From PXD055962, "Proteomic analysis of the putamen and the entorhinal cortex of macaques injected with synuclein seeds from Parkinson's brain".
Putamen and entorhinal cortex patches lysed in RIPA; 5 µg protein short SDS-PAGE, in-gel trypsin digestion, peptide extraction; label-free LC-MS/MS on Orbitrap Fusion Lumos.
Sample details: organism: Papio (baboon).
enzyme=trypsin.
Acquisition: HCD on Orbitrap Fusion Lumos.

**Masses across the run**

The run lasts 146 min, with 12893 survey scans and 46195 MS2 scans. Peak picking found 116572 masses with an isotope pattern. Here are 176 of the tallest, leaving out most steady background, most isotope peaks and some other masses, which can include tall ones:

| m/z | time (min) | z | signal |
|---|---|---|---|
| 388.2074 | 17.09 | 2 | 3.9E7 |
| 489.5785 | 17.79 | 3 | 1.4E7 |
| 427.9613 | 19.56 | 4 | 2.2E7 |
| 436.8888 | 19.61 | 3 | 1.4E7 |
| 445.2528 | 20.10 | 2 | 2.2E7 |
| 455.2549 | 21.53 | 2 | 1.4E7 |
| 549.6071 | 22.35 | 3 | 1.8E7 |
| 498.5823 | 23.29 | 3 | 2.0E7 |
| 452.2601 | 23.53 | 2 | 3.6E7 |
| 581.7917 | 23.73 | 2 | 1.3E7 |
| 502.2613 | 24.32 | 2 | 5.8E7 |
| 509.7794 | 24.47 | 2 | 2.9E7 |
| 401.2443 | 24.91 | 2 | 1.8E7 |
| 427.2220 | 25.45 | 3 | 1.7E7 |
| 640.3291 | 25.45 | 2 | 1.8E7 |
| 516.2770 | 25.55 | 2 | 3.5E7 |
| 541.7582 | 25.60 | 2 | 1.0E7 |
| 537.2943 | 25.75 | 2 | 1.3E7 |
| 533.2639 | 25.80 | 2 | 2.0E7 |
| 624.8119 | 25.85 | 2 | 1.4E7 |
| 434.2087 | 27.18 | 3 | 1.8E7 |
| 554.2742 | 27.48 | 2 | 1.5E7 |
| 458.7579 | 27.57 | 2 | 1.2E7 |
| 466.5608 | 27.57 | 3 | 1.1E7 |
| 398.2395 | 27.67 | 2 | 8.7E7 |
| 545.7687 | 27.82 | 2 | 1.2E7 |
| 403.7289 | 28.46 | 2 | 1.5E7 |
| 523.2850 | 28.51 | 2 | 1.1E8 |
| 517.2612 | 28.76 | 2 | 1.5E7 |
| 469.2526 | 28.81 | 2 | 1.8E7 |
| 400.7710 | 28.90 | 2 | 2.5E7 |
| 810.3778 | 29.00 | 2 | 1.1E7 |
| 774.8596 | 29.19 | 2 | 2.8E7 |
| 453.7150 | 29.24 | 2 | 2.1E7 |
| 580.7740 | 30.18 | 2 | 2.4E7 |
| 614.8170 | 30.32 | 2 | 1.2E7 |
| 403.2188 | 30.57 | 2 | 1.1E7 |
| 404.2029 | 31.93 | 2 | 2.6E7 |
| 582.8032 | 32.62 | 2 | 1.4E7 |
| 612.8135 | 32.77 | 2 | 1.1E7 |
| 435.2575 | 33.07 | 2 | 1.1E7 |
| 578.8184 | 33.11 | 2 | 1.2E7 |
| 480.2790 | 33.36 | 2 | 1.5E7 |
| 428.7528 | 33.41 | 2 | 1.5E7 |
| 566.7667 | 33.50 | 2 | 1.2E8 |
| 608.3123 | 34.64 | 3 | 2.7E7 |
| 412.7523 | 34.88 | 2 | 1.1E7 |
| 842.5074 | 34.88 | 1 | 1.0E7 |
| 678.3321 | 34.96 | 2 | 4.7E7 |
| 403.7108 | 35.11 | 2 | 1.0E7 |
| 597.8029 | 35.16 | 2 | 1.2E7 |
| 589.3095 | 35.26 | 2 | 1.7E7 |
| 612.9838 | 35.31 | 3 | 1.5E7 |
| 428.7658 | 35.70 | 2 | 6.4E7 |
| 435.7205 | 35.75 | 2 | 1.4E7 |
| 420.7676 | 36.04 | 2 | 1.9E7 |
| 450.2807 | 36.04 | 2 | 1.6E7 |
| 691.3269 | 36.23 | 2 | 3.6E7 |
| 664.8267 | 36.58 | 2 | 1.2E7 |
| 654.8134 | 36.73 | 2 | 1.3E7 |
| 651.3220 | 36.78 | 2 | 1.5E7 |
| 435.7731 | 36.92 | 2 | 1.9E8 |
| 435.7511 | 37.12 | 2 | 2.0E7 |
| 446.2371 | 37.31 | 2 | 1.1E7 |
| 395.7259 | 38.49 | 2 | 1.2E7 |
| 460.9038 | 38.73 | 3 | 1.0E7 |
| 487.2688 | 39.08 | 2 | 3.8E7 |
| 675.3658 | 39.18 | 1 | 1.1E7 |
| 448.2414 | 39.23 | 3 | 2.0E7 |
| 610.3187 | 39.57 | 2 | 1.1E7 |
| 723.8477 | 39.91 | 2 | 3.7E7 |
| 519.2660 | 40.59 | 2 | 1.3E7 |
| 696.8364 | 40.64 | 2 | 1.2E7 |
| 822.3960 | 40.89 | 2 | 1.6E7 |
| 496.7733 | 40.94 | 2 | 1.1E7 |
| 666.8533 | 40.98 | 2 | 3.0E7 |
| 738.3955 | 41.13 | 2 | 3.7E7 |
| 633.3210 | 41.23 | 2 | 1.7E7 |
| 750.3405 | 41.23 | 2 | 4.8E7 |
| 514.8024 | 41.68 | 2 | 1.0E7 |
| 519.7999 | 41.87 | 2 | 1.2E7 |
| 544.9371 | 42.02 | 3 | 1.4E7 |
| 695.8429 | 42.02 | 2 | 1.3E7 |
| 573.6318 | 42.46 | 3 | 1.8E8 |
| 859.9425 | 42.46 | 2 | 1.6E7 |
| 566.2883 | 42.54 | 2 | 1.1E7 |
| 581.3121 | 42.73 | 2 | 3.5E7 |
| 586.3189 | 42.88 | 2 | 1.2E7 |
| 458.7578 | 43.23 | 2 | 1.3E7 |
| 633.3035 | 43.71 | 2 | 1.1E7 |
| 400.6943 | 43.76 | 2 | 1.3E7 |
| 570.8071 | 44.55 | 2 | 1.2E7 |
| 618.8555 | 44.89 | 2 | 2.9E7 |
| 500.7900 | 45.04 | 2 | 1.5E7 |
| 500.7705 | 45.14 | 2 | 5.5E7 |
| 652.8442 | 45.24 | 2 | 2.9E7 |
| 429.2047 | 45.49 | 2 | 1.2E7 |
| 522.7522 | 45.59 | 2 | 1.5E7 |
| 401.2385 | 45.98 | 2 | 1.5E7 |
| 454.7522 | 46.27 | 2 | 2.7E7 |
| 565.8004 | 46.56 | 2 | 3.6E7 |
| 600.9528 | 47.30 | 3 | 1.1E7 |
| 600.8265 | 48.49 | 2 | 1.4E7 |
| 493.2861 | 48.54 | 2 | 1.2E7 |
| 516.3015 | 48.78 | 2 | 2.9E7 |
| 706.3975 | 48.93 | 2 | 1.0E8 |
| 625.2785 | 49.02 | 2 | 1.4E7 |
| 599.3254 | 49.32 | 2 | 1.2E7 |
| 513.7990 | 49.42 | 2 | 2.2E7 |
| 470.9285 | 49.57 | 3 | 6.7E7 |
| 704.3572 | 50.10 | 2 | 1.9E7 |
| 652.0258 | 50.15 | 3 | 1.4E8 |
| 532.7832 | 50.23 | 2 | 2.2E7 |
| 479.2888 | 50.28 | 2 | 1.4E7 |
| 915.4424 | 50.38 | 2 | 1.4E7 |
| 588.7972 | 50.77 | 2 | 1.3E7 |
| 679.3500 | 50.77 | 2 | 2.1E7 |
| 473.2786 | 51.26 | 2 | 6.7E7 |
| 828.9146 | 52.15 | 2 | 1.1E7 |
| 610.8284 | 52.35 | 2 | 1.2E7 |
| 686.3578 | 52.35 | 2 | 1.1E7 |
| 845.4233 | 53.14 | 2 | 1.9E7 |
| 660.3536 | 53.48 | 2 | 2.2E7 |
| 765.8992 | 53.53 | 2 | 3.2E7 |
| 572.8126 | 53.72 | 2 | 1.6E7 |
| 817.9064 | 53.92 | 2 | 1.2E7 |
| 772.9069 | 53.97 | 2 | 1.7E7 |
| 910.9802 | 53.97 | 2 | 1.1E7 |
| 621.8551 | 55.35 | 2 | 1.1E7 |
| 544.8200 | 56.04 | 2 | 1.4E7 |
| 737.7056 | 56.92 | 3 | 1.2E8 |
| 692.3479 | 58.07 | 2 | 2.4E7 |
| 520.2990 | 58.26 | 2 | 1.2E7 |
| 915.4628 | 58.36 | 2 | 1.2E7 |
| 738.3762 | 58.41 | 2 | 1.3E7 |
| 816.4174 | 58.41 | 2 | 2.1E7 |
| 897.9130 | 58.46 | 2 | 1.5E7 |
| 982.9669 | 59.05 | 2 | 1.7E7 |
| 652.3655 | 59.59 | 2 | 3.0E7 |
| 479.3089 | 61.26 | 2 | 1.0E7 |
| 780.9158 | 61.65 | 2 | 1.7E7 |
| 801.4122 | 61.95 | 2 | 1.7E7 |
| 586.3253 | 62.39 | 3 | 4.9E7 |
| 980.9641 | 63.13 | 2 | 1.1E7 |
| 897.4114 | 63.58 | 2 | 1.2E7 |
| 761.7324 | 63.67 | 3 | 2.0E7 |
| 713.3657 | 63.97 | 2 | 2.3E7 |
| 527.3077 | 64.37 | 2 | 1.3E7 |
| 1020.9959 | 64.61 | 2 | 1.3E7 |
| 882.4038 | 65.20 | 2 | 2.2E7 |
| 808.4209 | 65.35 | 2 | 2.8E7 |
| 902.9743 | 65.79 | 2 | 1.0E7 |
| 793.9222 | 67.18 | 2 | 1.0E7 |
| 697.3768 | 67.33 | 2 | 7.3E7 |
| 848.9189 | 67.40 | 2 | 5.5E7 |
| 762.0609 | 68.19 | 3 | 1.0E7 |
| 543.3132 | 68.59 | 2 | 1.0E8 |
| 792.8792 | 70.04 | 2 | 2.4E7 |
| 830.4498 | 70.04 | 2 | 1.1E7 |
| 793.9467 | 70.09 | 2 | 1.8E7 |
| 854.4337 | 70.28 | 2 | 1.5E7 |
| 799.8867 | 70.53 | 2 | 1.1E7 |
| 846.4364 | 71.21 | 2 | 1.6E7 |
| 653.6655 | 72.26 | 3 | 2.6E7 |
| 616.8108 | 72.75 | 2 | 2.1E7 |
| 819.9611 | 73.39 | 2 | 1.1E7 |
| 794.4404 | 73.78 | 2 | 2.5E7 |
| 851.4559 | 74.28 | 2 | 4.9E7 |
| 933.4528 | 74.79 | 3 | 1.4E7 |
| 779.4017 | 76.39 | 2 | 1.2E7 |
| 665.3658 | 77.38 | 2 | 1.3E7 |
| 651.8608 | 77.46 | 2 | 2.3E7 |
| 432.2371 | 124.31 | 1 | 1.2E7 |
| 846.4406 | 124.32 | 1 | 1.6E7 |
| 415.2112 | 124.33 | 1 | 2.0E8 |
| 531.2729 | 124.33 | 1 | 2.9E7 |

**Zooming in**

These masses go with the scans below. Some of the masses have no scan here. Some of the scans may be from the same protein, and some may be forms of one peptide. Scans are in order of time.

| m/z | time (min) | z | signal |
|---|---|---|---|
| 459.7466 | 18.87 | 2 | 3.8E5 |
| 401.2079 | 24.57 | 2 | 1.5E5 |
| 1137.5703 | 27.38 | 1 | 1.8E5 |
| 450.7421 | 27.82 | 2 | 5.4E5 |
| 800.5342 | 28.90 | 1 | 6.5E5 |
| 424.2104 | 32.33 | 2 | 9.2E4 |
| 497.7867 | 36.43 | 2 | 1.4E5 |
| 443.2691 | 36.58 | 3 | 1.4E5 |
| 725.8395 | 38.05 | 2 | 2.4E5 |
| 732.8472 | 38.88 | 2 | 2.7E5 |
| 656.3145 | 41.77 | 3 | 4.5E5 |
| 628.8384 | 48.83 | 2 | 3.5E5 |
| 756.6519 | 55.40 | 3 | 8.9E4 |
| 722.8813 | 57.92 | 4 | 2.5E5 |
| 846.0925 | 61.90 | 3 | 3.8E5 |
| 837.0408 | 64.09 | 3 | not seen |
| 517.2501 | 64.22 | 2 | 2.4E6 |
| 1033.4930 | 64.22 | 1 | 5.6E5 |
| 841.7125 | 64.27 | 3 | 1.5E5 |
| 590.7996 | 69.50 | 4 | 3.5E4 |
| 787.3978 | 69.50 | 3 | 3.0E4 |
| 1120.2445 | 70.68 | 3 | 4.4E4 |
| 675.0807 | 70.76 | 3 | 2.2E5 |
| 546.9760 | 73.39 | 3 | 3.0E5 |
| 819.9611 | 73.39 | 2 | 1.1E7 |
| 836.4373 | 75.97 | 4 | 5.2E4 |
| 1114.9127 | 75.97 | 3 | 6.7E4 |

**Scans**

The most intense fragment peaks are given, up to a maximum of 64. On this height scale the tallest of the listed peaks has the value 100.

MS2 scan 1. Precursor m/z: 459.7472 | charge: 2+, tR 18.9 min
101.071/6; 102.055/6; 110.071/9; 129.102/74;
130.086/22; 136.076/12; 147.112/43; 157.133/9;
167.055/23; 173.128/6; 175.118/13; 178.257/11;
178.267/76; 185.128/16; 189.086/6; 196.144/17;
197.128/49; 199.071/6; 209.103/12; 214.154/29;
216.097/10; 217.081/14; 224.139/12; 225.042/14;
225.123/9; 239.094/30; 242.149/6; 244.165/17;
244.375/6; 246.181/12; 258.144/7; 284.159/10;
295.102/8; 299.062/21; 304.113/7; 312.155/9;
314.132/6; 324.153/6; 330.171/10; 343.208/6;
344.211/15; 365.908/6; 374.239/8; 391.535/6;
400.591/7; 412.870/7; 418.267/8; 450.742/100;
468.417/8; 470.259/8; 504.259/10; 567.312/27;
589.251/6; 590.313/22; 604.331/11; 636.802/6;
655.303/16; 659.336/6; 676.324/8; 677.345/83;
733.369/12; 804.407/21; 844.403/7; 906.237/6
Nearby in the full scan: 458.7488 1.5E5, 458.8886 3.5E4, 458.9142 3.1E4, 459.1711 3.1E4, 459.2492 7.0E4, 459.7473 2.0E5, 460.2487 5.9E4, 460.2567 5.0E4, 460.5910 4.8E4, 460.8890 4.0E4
Assignments: y1 (147.112), y2 (246.181), y3 (374.239), y5 (590.313), y6 (677.345), b2 (242.149), y1-H2O (129.102), y1-NH3 (130.086), y6-H2O (659.336), y6-H2O^2+ (330.171), b2-H2O (224.139), b2-NH3 (225.123), b3-NH3 (312.155), b6-H2O (655.303), a1 (101.071), a2 (214.154), p-H2O^2+ (450.742), internal SES (304.113), imm E (102.055)
Likeliest peptide: QLSESQVK
Confidence in the match: near certain, 99%
Protein: a variant or close relative of Serine/threonine-protein phosphatase (PPP2CB, A0A096N3J6, Papio anubis)

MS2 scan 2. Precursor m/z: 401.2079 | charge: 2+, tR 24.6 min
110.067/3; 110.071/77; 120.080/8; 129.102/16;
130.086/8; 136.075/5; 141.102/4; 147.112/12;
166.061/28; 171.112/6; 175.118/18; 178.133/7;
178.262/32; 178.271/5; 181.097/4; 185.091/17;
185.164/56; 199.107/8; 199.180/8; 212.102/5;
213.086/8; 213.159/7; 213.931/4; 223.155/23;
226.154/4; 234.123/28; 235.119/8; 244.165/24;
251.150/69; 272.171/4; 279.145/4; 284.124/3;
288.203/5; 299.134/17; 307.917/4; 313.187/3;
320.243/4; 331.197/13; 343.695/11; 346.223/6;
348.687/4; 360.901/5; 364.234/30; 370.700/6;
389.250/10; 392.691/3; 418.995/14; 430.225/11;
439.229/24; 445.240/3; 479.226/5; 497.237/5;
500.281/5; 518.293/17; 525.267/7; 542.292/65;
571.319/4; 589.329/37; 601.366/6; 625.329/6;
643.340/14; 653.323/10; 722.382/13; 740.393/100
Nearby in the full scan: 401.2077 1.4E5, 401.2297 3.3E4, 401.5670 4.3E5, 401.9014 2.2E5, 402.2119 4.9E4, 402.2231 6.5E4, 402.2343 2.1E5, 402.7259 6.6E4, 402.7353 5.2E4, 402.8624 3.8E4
Assignments: y1 (175.118), y2 (288.203), y3 (389.250), y4 (518.293), y5 (589.329), y6^2+ (343.695), b2 (213.086), b3 (284.124), y4-H2O (500.281), y5-H2O (571.319), a2 (185.091), p-NH3^2+ (392.691)
Likeliest peptide: DPAETLR
Confidence in the match: very likely, 90%
Protein: Deaminated glutathione amidase (NIT1, A0A096N0T0, Papio anubis)
Likely co-fragmented peptide: VILHPTPNSPK, charge 3, m/z 401.57; its peaks: y1 (147.112), b2 (213.159), y2 (244.165), y3 (331.197), y4 (445.240), y5 (542.292), y6 (643.340), y7 (740.393)

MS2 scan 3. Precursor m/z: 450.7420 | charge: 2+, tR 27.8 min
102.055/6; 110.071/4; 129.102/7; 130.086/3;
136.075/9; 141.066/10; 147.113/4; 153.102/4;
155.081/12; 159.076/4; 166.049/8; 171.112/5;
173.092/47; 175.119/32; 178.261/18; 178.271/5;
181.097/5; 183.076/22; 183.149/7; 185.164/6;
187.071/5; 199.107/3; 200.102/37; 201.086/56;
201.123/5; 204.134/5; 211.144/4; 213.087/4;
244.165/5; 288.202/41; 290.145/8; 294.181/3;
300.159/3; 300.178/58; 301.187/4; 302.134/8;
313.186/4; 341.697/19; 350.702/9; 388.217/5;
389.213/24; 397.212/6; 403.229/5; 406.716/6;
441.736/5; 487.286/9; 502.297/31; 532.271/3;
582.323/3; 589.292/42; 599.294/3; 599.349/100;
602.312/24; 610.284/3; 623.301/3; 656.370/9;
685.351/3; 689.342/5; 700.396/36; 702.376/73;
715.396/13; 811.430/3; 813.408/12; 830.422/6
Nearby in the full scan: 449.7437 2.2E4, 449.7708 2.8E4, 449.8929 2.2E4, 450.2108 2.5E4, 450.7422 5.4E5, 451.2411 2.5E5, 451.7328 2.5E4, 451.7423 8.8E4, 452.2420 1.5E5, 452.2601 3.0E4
Assignments: y1 (175.119), y2 (290.145), y3 (389.213), y4 (502.297), y5 (599.349), y5^2+ (300.178), y6 (700.396), y6^2+ (350.702), b2 (201.086), b3 (302.134), y5-NH3 (582.323), y6-H2O^2+ (341.697), y7-H2O (811.430), b2-H2O (183.076), a2 (173.092), p-H2O^2+ (441.736), internal TP-CO (171.112), internal TP-H2O (181.097), internal PL-CO (183.149), internal TP (199.107), internal PL (211.144), imm E (102.055)
Likeliest peptide: AETPLVDR
Confidence in the match: near certain, 99%
Protein: Reticulon (RTN4, A0A096N0R3, Papio anubis)

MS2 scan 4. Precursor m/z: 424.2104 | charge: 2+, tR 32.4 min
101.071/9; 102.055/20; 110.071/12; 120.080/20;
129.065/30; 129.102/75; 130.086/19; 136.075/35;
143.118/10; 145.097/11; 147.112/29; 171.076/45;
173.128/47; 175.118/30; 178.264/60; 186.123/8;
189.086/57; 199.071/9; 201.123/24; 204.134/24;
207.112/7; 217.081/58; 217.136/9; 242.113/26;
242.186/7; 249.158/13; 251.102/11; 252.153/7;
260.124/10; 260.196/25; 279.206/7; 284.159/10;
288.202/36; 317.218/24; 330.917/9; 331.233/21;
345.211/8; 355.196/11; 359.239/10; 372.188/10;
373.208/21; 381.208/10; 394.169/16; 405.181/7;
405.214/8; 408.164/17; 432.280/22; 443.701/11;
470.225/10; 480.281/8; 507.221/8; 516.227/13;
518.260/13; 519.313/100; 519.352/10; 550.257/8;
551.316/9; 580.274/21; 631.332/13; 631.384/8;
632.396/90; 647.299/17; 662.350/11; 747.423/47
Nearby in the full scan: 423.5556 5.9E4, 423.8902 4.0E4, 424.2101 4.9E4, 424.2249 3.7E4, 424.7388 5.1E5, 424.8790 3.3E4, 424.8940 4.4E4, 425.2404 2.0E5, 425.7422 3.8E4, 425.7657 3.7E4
Assignments: y1 (147.112), y2 (204.134), y5 (518.260), y6 (631.332), b2 (217.081), b5 (516.227), y1-H2O (129.102), y1-NH3 (130.086), y2-H2O (186.123), b2-H2O (199.071), a2 (189.086), imm Q (101.071), imm E (102.055)
Likeliest peptide: TDLGEQGK
Confidence in the match: near certain, 98%
Protein: GRB2 associated binding protein 1 (GAB1, A0A2I3LFJ7, Papio anubis)
Likely co-fragmented peptide: TDISTALK, charge 2, m/z 424.74; its peaks: y2 (260.196), y3 (331.233), y4 (432.280), y5 (519.313), y6 (632.396), y7 (747.423)

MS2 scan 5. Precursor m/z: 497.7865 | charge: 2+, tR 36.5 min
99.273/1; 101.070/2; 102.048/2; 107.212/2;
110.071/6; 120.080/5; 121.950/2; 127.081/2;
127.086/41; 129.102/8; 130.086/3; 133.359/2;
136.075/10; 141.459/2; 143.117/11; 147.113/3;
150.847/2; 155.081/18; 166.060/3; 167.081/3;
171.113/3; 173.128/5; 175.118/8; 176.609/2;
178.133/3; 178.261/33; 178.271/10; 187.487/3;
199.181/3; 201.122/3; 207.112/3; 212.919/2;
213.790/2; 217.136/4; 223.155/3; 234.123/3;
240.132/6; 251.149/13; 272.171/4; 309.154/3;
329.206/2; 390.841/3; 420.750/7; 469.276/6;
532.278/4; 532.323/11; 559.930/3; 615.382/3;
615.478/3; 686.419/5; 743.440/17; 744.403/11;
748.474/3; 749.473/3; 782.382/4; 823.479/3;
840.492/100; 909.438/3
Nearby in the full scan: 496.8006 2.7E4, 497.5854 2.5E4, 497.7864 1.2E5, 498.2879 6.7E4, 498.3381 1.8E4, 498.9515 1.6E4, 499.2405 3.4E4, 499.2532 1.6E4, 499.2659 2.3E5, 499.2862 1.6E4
Assignments: y1 (175.118), y5 (615.382), y6 (686.419), y7 (743.440), y8 (840.492), y8^2+ (420.750), y9^2+ (469.276), b2 (155.081), b4 (309.154), b3-H2O (234.123), a2 (127.086), internal AV-CO (143.117), internal AV (171.113)
Likeliest peptide: GPPGAVEVIR
Confidence in the match: near certain, 99%
Protein: a variant or close relative of Neurexin-1 (NRXN1, A0A2I3N6C4, Papio anubis)

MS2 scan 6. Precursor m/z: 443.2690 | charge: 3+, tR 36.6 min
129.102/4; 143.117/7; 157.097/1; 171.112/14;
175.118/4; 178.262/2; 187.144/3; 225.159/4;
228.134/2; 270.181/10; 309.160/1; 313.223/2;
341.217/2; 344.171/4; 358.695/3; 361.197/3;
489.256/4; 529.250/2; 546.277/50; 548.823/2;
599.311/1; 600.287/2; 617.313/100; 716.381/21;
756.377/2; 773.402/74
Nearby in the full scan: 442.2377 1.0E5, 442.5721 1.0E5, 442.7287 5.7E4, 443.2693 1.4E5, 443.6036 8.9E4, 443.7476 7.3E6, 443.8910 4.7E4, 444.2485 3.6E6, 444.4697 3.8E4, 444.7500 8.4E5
Assignments: y1-H2O (129.102)
Likeliest peptide: [+57.0215]-TIQDKGIVVGIK
Confidence in the match: long shot, 15%
Could also be: TIQDK[+57.0215]GIVVGIK (long shot, 15%)
Localization is not certain.
Protein: Fructose-bisphosphate aldolase (ALDOC, A0A096P398, Papio anubis), if the peptide is right

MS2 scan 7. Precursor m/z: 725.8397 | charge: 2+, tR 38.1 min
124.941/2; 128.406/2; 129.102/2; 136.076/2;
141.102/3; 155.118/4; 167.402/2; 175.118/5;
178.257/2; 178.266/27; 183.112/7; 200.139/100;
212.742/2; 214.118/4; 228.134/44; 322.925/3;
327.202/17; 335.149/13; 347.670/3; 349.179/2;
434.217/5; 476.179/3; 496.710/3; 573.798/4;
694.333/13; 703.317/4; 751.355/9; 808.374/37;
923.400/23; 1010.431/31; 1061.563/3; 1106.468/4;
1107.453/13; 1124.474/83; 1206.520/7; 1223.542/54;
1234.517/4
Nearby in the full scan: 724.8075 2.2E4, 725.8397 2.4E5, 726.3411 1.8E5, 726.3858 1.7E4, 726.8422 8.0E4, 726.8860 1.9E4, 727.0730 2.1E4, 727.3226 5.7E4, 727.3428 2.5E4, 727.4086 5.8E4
Assignments: y1 (175.118), y2 (335.149), y3 (434.217), y5 (694.333), y6 (751.355), y7 (808.374), y8 (923.400), y9 (1010.431), y10 (1124.474), y11 (1223.542), b2 (228.134), b3 (327.202), y9-H2O^2+ (496.710), y10-H2O (1106.468), y10-NH3 (1107.453), y11-NH3 (1206.520), a2 (200.139), internal VN (214.118), imm Y (136.076)
Likeliest peptide: NIVNSDGGPYVC[+57.0215]R
Confidence in the match: near certain, 99%
Protein: Neural cell adhesion molecule 2 (NCAM2, A0A096NAB5, Papio anubis)

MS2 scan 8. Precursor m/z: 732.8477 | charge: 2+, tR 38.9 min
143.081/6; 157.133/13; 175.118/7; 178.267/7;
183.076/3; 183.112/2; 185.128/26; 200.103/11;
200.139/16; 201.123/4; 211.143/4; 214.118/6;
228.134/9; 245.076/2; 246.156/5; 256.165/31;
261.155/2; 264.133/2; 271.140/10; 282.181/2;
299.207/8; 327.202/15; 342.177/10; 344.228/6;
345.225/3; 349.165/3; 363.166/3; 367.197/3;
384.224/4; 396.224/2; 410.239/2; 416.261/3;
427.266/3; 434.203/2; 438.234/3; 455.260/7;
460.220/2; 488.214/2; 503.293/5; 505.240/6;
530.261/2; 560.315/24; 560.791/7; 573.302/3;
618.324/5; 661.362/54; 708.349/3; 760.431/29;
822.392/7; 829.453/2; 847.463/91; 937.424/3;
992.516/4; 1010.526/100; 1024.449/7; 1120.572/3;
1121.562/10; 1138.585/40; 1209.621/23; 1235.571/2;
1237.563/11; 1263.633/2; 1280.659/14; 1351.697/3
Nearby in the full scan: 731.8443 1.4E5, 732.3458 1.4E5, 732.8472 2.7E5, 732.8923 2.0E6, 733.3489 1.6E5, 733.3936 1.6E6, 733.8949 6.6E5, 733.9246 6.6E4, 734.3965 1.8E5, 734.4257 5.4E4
Assignments: y1 (175.118), y2 (349.165), y5 (708.349), y7 (822.392), y8 (937.424), y9 (1024.449), y11 (1237.563), b2 (228.134), b3 (327.202), a2 (200.139), a3 (299.207)
Likeliest peptide: NIVNSDGGPYVC[+71.0371]R
Confidence in the match: toss-up, 40%
Protein: Neural cell adhesion molecule 2 (NCAM2, A0A096NAB5, Papio anubis), if the peptide is right

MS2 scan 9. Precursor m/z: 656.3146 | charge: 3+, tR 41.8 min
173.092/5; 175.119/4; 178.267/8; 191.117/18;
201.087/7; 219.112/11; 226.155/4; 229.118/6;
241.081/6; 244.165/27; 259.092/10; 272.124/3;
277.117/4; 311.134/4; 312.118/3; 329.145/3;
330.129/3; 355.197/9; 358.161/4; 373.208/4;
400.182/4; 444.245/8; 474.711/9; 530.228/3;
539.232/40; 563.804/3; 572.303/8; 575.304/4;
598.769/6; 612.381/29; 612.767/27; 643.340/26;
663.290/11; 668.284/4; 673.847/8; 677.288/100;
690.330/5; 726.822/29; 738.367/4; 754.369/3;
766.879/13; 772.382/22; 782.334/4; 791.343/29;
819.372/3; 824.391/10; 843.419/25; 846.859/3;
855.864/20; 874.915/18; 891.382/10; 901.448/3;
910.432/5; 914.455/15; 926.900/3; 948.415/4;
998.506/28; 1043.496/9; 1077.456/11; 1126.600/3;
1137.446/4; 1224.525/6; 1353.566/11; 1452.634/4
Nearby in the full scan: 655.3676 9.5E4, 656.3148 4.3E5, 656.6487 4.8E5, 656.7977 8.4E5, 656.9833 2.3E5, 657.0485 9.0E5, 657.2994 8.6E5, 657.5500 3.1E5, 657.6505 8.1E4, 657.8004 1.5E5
Assignments: y1 (175.119), y5 (612.381), y7 (901.448), y8 (998.506), y9 (1126.600), y9^2+ (563.804), y11^2+ (673.847), y12^2+ (738.367), y13^2+ (766.879), y14^2+ (824.391), y15^2+ (874.915), y16^2+ (910.432), b2 (219.112), a2 (191.117)
Likeliest peptide: FATDGEGYKPC[+71.0371]DPQVIR
Confidence in the match: likely, 75%
Protein: Spectrin beta chain (SPTBN1, A0A096NAR9, Papio anubis), if the peptide is right

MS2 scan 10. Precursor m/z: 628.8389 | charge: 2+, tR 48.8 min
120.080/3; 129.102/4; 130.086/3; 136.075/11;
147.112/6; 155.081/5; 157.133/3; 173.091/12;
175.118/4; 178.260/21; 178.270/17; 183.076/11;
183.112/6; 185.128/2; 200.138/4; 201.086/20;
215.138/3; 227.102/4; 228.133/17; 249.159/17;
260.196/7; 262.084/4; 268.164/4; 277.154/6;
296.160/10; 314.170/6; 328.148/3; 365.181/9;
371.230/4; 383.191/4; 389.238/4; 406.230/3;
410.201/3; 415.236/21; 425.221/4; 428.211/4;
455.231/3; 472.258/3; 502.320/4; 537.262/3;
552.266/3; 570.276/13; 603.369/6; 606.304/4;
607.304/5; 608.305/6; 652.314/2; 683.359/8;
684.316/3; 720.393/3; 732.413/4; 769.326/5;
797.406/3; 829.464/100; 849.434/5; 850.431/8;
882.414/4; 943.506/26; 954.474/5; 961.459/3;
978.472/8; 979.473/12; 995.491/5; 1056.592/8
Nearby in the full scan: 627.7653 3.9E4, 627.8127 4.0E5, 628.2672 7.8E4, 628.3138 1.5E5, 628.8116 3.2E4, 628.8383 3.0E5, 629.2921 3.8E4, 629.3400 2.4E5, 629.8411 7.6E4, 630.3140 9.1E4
Assignments: y1 (147.112), y2 (260.196), y3 (389.238), y4 (502.320), y5 (603.369), y6 (732.413), y7 (829.464), y7^2+ (415.236), y8 (943.506), y8^2+ (472.258), y9 (1056.592), b2 (201.086), b3 (314.170), b4 (428.211), y1-H2O (129.102), y1-NH3 (130.086), y3-H2O (371.230), y7-H2O^2+ (406.230), b2-H2O (183.076), b3-H2O (296.160), b4-H2O (410.201), b8-H2O (850.431), b9-H2O (979.473), a2 (173.091), internal AL-CO (157.133), internal AL (185.128), internal LN-CO (200.138), internal TI (215.138), internal PE (227.102), internal LN (228.133), internal PET (328.148), internal PETIE (570.276), internal PETIEI (683.359)
Likeliest peptide: EALNPETIEIK
Confidence in the match: near certain, 99%
Protein: Neural cell adhesion molecule 2 (NCAM2, A0A096NAB5, Papio anubis)

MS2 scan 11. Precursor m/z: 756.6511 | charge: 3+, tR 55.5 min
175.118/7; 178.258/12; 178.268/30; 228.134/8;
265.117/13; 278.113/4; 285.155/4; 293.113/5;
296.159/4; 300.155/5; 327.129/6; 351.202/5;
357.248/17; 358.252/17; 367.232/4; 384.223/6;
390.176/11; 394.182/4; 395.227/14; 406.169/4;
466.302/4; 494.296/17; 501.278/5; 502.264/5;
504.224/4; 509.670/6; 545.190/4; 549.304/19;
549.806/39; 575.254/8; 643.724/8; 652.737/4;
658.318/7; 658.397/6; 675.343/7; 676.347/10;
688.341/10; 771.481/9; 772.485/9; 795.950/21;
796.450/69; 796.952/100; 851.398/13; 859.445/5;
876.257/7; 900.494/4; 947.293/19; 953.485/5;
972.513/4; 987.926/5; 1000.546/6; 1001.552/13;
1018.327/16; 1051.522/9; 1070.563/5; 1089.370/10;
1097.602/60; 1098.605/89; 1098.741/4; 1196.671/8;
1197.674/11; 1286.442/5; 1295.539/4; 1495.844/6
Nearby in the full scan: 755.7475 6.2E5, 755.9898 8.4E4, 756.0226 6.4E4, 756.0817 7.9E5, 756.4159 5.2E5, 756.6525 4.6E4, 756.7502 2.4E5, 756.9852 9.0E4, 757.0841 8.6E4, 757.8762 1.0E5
Assignments: y3 (390.176), y4 (504.224), y5 (575.254), y6 (688.341), y7 (851.398), y9 (1051.522), b2 (293.113), b9 (876.257), b10 (947.293), b11 (1018.327), b12 (1089.370), b14-H2O (1286.442), a2 (265.117)
Likeliest peptide: YEGSGEDGGAAAQSLYIANHAY and an aluminium ion in place of three protons (+23.958 Da), position not fixed by the fragments
Confidence in the match: very likely, 90%
Protein: Fructose-bisphosphate aldolase (ALDOC, A0A096P398, Papio anubis)

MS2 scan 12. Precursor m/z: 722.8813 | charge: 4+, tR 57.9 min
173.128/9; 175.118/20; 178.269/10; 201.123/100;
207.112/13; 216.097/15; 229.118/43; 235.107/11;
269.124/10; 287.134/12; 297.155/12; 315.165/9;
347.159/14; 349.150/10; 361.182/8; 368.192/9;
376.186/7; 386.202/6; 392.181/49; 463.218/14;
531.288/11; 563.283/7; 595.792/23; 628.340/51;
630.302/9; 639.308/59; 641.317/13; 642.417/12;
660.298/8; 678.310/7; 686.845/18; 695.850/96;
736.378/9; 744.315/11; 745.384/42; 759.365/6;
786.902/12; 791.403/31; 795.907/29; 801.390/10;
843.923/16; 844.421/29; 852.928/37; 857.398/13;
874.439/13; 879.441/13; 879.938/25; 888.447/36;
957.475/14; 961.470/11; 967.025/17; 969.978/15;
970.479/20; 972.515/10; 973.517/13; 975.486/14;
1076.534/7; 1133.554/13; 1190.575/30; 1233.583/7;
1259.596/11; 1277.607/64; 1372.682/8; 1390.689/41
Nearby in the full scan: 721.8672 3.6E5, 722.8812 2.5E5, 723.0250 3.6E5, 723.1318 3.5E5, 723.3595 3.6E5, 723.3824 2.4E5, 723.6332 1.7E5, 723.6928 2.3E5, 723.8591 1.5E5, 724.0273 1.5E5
Assignments: y6 (642.417), y17^2+ (967.025), b6 (744.315), b7 (857.398)
Likeliest peptide: NKEEENLVSNNILHNQQELPIALTK
Confidence in the match: toss-up, 60%
Protein: Reticulon (RTN4, A0A096N0R3, Papio anubis), if the peptide is right

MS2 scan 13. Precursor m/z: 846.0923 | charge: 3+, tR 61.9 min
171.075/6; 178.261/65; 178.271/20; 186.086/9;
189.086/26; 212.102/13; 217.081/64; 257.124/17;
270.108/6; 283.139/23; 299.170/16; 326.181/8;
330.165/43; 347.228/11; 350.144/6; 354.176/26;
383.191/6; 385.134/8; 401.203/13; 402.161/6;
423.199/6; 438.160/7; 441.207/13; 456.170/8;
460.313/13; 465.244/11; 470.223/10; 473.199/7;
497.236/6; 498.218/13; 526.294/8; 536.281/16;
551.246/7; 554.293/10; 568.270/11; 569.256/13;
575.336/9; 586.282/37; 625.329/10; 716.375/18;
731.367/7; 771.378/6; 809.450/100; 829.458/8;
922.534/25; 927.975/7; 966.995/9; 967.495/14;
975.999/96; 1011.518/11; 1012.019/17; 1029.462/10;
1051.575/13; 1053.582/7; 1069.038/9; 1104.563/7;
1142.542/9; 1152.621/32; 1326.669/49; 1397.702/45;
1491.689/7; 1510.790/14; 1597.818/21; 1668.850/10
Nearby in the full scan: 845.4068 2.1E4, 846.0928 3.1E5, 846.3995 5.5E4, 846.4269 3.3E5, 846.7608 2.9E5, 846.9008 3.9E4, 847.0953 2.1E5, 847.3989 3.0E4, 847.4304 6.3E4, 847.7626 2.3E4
Assignments: y3 (347.228), y4 (460.313), y5 (575.336), y7 (809.450), y8 (922.534), y9 (1051.575), y9^2+ (526.294), y10 (1152.621), y11 (1326.669), y12 (1397.702), y13 (1510.790), y14 (1597.818), y15 (1668.850), y19^2+ (975.999), y20^2+ (1011.518), b2 (217.081), b3 (330.165), b4 (401.203), b6 (586.282), y19-H2O^2+ (966.995), b4-H2O (383.191), b5-H2O (497.236), b5-NH3 (498.218), b6-H2O (568.270), b6-NH3 (569.256), a2 (189.086), internal AN (186.086), internal PGG (212.102), internal ANA (257.124), internal NAP (283.139), internal IAN (299.170), internal PHD (350.144), internal ANAP (354.176), internal PGGAAS (441.207), y19-H2O^2+ 13C (967.495), y20^2+ 13C (1012.019)
Likeliest peptide: SEIANAPGGAASLAC[+71.0371]TELPHDLSLK
Confidence in the match: very likely, 90%
Protein: Reticulon (RTN4, A0A096N0R3, Papio anubis)

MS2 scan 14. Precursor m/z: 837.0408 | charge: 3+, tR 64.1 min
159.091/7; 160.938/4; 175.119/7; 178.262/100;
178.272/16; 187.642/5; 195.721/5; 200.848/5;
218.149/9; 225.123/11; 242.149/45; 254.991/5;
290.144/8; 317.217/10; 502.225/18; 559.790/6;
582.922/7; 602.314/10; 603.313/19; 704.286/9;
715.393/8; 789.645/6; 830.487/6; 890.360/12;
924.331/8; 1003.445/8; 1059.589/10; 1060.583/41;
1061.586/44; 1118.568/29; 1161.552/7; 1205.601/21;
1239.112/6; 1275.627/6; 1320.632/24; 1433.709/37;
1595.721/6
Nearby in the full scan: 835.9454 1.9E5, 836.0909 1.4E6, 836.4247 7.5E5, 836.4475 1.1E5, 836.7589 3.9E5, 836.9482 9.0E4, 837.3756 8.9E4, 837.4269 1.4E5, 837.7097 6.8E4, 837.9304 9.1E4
Assignments: y1 (175.119), y2 (290.144), y4 (502.225), y6 (704.286), y7 (890.360), y8 (1003.445), b2 (242.149), b2-NH3 (225.123), imm W (159.091)
Likeliest peptide: LQEVPHEGPMC[+57.0215]DLLWSDPDDR
Confidence in the match: very likely, 90%
Protein: Serine/threonine-protein phosphatase (PPP2CB, A0A096N3J6, Papio anubis)
Likely co-fragmented peptide: LQLDSPEDAEFIVAK, charge 2, m/z 837.93; its peaks: y2 (218.149), y3 (317.217), y10 (1118.568), y11 (1205.601), y12 (1320.632), y13 (1433.709)

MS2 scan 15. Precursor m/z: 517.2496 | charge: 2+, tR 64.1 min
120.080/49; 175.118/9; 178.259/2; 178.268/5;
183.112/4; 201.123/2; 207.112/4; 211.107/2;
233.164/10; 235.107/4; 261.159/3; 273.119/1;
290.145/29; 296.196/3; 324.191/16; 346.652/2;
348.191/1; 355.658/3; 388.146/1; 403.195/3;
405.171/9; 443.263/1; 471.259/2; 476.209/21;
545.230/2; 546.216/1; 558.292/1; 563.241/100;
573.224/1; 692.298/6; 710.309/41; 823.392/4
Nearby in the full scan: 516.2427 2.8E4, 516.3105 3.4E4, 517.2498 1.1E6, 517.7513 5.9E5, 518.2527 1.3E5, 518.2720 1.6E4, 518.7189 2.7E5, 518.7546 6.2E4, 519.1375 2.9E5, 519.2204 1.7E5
Assignments: y1 (175.118), y2 (290.145), y3 (405.171), y4 (476.209), y5 (563.241), y6 (710.309), y6^2+ (355.658), y7 (823.392), b2 (211.107), b3 (324.191), b4 (471.259), b5 (558.292), y2-NH3 (273.119), y3-NH3 (388.146), y5-H2O (545.230), y5-NH3 (546.216), y6-H2O (692.298), y6-H2O^2+ (346.652), y7-H2O^2+ (403.195), a2 (183.112), a3 (296.196), a4 (443.263), internal FS-CO (207.112), internal LF-CO (233.164), internal FS (235.107), internal LF (261.159), internal LFS (348.191), imm F (120.080)
Likeliest peptide: [-17.0265]-QVLFSADDR
Confidence in the match: near certain, 99%
Protein: Fructose-bisphosphate aldolase (ALDOC, A0A096P398, Papio anubis)

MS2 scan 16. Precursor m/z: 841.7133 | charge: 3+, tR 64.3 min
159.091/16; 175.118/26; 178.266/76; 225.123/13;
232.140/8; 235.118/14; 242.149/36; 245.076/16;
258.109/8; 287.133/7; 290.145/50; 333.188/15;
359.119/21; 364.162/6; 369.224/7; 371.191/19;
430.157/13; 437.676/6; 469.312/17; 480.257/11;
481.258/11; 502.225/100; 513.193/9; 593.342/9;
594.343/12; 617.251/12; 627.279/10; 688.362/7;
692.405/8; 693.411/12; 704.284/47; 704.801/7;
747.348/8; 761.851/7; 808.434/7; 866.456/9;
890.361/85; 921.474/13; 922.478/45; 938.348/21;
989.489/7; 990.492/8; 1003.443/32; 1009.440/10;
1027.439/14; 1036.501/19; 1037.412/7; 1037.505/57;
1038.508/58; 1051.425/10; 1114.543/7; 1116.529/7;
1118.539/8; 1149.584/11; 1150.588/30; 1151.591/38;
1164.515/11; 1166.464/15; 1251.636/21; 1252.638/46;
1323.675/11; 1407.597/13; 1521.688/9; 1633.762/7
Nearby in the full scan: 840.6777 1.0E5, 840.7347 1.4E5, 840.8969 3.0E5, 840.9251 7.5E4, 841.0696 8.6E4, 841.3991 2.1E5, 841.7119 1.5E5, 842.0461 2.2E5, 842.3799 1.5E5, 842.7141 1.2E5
Assignments: none made
Likeliest peptide: unknown

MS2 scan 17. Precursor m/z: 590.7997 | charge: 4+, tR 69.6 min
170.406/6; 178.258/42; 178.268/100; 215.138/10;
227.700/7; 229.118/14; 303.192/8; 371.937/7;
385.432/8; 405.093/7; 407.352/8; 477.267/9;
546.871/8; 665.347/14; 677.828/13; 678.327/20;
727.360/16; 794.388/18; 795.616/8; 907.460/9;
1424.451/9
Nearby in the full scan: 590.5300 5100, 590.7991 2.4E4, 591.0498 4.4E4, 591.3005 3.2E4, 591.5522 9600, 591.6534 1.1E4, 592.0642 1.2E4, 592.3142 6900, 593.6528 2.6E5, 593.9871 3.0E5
Assignments: y4 (477.267), y6 (665.347), y7 (794.388), b11^2+ (677.828), b12^2+ (727.360), b11^2+ 13C (678.327)
Likeliest peptide: EKLTGLHEMWEVLESTTQTK
Confidence in the match: very likely, 90%
Protein: Spectrin beta chain (SPTBN1, A0A096NAR9, Papio anubis)

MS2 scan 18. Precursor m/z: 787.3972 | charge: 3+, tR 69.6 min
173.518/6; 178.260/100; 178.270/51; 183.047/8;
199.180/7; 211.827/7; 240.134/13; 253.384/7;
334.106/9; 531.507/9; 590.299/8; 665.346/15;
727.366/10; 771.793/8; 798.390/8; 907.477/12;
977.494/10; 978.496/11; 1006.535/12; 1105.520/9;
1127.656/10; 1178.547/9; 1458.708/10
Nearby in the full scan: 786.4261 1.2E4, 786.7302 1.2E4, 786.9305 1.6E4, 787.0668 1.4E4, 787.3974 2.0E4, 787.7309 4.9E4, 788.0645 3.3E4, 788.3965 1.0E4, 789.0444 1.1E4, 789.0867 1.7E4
Assignments: y6 (665.346), y8 (907.477), y9 (1006.535), b12^2+ (727.366), b2-H2O (240.134)
Likeliest peptide: EKLTGLHEMWEVLESTTQTK
Confidence in the match: toss-up, 60%
Protein: Spectrin beta chain (SPTBN1, A0A096NAR9, Papio anubis), if the peptide is right

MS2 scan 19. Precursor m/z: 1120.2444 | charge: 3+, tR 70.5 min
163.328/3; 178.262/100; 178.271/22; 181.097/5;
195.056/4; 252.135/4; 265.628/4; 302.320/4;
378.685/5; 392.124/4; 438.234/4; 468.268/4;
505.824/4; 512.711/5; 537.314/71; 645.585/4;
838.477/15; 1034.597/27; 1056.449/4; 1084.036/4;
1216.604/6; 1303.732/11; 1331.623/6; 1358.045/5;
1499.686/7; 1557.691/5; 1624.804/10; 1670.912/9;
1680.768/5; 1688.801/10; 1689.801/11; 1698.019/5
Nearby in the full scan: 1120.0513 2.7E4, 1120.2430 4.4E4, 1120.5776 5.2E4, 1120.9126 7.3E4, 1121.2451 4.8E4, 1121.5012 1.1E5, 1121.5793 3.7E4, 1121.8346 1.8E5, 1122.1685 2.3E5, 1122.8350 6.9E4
Assignments: y5 (537.314), y11 (1216.604), y12 (1331.623), y15 (1688.801), b10 (838.477), b11^2+ (468.268), b12 (1034.597), b15 (1303.732), b20 (1670.912), y15-CH4SO (1624.804), internal PTAPA (438.234), y15 13C (1689.801)
Likeliest peptide: KPAAAGLSAAPVPTAPAAGAPLM[+15.9949]DFGNDFVPPAPR
Confidence in the match: toss-up, 60%
Protein: Reticulon (RTN4, A0A096N0R3, Papio anubis), if the peptide is right

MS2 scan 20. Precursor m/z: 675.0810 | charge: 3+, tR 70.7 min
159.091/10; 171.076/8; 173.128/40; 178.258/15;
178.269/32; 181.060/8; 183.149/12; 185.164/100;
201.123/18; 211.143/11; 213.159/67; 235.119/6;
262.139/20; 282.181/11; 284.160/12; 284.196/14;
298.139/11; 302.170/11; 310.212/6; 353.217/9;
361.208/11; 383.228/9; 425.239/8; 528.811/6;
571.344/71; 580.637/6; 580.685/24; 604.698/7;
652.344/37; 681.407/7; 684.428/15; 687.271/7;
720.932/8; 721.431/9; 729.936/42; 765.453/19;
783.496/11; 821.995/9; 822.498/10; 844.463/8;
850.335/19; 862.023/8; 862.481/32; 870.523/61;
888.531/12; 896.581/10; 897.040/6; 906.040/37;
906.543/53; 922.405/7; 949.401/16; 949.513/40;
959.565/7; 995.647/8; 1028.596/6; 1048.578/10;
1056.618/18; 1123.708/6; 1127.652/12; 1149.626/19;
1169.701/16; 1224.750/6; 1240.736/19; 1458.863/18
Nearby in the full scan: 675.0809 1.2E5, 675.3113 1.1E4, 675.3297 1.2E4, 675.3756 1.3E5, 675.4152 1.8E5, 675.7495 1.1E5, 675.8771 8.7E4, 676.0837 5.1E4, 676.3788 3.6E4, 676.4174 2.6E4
Assignments: y2 (262.139), y3 (361.208), y5 (571.344), y6 (684.428), y7 (783.496), y8 (896.581), y9 (995.647), y10 (1123.708), y11 (1224.750), y12^2+ (681.407), y13 (1458.863), y13^2+ (729.936), y14^2+ (765.453), y15^2+ (821.995), y16^2+ (870.523), y16^3+ (580.685), y17^2+ (906.040), b2 (213.159), b3 (284.196), b11 (1127.652), b12 (1240.736), y13-H2O^2+ (720.932), y17-H2O^2+ (897.040), a2 (185.164), internal PL-CO (183.149), internal PL (211.143), internal PH (235.119), internal APL (282.181), internal VIP (310.212), internal APLA (353.217), internal PLVD (425.239), y13-H2O^2+ 13C (721.431), y15^2+ 13C (822.498), y17^2+ 13C (906.543)
Likeliest peptide: LVAPLAPHTQVLVIPLVDK
Confidence in the match: near certain, 99%
Protein: Phosphodiesterase (PDE2A, A0A2I3MVC2, Papio anubis)
Likely co-fragmented peptide: SITVSPIPFFNK, charge 2, m/z 675.38; its peaks: b2 (201.123), b3 (302.170), y5 (652.344), y7 (862.481), y8 (949.513), y9 (1048.578), y10 (1149.626)

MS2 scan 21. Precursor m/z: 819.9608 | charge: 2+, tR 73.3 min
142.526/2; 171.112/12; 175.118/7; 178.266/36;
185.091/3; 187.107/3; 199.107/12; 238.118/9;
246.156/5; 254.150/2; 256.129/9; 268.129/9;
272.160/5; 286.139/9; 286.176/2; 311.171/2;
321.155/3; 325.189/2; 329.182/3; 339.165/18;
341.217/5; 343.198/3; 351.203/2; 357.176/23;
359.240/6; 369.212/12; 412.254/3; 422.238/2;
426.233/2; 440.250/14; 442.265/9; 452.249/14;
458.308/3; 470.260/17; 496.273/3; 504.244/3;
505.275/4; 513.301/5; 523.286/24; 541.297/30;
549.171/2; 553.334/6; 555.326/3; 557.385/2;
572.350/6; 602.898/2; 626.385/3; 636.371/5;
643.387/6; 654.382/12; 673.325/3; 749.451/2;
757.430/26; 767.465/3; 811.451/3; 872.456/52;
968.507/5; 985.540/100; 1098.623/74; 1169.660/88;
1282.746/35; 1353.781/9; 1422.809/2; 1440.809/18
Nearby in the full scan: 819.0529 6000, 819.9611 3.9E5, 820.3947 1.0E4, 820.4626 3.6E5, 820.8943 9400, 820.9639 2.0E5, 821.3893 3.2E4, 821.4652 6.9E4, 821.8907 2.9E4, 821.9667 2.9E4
Assignments: y1 (175.118), y2 (246.156), y3 (359.240), y4 (458.308), y5 (572.350), y6 (643.387), y7 (757.430), y8 (872.456), y9 (985.540), y10 (1098.623), y11 (1169.660), y12 (1282.746), y13 (1353.781), y14 (1440.809), b2 (199.107), b3 (286.139), b4 (357.176), b5 (470.260), b6 (541.297), b7 (654.382), b8 (767.465), y5-NH3 (555.326), y9-NH3 (968.507), y14-H2O (1422.809), b3-H2O (268.129), b4-H2O (339.165), b5-H2O (452.249), b6-H2O (523.286), b7-H2O (636.371), b8-H2O (749.451), a2 (171.112), a4 (329.182), a5 (442.265), a6 (513.301), a7 (626.385), p-NH3^2+ (811.451), internal PS (185.091), internal PSA-H2O (238.118), internal SAL-H2O (254.150), internal PSA (256.129), internal SAL (272.160), internal SALA (343.198), internal PSAL (369.212), internal PSALA (440.250), internal PSALAI (553.334)
Likeliest peptide: TPSALAILDNANVLAR
Confidence in the match: near certain, 99%
Protein: Fructose-bisphosphate aldolase (ALDOC, A0A096P398, Papio anubis)

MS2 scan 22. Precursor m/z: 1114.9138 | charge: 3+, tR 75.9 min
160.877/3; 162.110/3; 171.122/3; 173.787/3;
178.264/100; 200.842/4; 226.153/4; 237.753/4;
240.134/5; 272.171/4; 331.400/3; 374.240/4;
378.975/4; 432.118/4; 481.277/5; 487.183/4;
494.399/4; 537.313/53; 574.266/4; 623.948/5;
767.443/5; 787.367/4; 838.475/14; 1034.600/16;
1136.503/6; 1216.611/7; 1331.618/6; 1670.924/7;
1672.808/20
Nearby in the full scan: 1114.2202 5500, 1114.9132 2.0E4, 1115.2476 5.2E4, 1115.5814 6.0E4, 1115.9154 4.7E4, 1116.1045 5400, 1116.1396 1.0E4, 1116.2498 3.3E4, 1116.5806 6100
Assignments: y2 (272.171), y5 (537.313), y11 (1216.611), y12 (1331.618), y15 (1672.808), b2 (226.153), b9 (767.443), b10 (838.475), b12 (1034.600), b20 (1670.924), b6-NH3^2+ (240.134), internal PAAAGL (481.277)
Likeliest peptide: KPAAAGLSAAPVPTAPAAGAPLMDFGNDFVPPAPR
Confidence in the match: very likely, 90%
Protein: Reticulon (RTN4, A0A096N0R3, Papio anubis)

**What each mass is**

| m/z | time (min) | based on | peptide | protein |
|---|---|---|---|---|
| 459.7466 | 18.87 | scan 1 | QLSESQVK | a variant or close relative of PPP2CB |
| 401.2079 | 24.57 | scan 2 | DPAETLR | NIT1 |
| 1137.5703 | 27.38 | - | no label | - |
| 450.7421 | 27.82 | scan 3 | AETPLVDR | RTN4 |
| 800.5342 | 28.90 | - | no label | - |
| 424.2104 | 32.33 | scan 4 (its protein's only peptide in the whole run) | TDLGEQGK | GAB1 (rests on one peptide) |
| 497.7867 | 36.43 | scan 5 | GPPGAVEVIR | a variant or close relative of NRXN1 |
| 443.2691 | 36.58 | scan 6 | [+57.0215]-TIQDKGIVVGIK (only a guess) | ALDOC, if the peptide is right |
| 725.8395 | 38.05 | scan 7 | NIVNSDGGPYVC[+57.0215]R | NCAM2 |
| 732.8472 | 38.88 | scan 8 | NIVNSDGGPYVC[+71.0371]R (only a guess) | NCAM2, if the peptide is right |
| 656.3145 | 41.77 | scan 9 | FATDGEGYKPC[+71.0371]DPQVIR (uncertain) | SPTBN1, if the peptide is right |
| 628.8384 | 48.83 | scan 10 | EALNPETIEIK | NCAM2 |
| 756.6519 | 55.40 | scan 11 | YEGSGEDGGAAAQSLYIANHAY with an aluminium ion in place of three protons (+23.958 Da) (unlocalised) | ALDOC |
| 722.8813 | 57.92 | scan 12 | NKEEENLVSNNILHNQQELPIALTK (uncertain) | RTN4, if the peptide is right |
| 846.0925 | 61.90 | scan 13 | SEIANAPGGAASLAC[+71.0371]TELPHDLSLK | RTN4 |
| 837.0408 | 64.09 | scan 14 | LQEVPHEGPMC[+57.0215]DLLWSDPDDR | PPP2CB |
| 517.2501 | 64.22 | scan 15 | [-17.0265]-QVLFSADDR | ALDOC |
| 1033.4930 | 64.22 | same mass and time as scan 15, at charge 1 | [-17.0265]-QVLFSADDR | ALDOC |
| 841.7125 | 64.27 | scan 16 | no label | - |
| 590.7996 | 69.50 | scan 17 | EKLTGLHEMWEVLESTTQTK | SPTBN1 |
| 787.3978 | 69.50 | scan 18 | EKLTGLHEMWEVLESTTQTK (uncertain) | SPTBN1, if the peptide is right |
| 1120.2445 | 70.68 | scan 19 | KPAAAGLSAAPVPTAPAAGAPLM[+15.9949]DFGNDFVPPAPR (uncertain) | RTN4, if the peptide is right |
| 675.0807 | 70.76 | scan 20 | LVAPLAPHTQVLVIPLVDK | PDE2A |
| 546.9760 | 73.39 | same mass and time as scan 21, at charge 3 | TPSALAILDNANVLAR | ALDOC |
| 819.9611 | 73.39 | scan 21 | TPSALAILDNANVLAR | ALDOC |
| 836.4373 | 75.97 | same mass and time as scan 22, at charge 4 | KPAAAGLSAAPVPTAPAAGAPLMDFGNDFVPPAPR | RTN4 |
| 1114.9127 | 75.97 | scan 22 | KPAAAGLSAAPVPTAPAAGAPLMDFGNDFVPPAPR | RTN4 |

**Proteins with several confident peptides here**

- Scans 1 and 14: 2 peptides of Serine/threonine-protein phosphatase (PPP2CB, A0A096N3J6, Papio anubis) or of its close relatives.
- Scans 3, 13 and 22: 3 peptides of Reticulon (RTN4, A0A096N0R3, Papio anubis). These scans cover residues 58-92, 282-289 and 900-924 of its 1194 residues. Scans 12 and 19 may belong here too.
- Scans 7 and 10: 2 peptides of Neural cell adhesion molecule 2 (NCAM2, A0A096NAB5, Papio anubis). These scans cover residues 270-282 and 812-822 of its 837 residues. Scan 8 may belong here too.
- Scans 11, 15 and 21: 3 peptides of Fructose-bisphosphate aldolase (ALDOC, A0A096P398, Papio anubis). These scans cover residues 61-69, 158-173 and 343-364 of its 364 residues. Scan 6 may belong here too.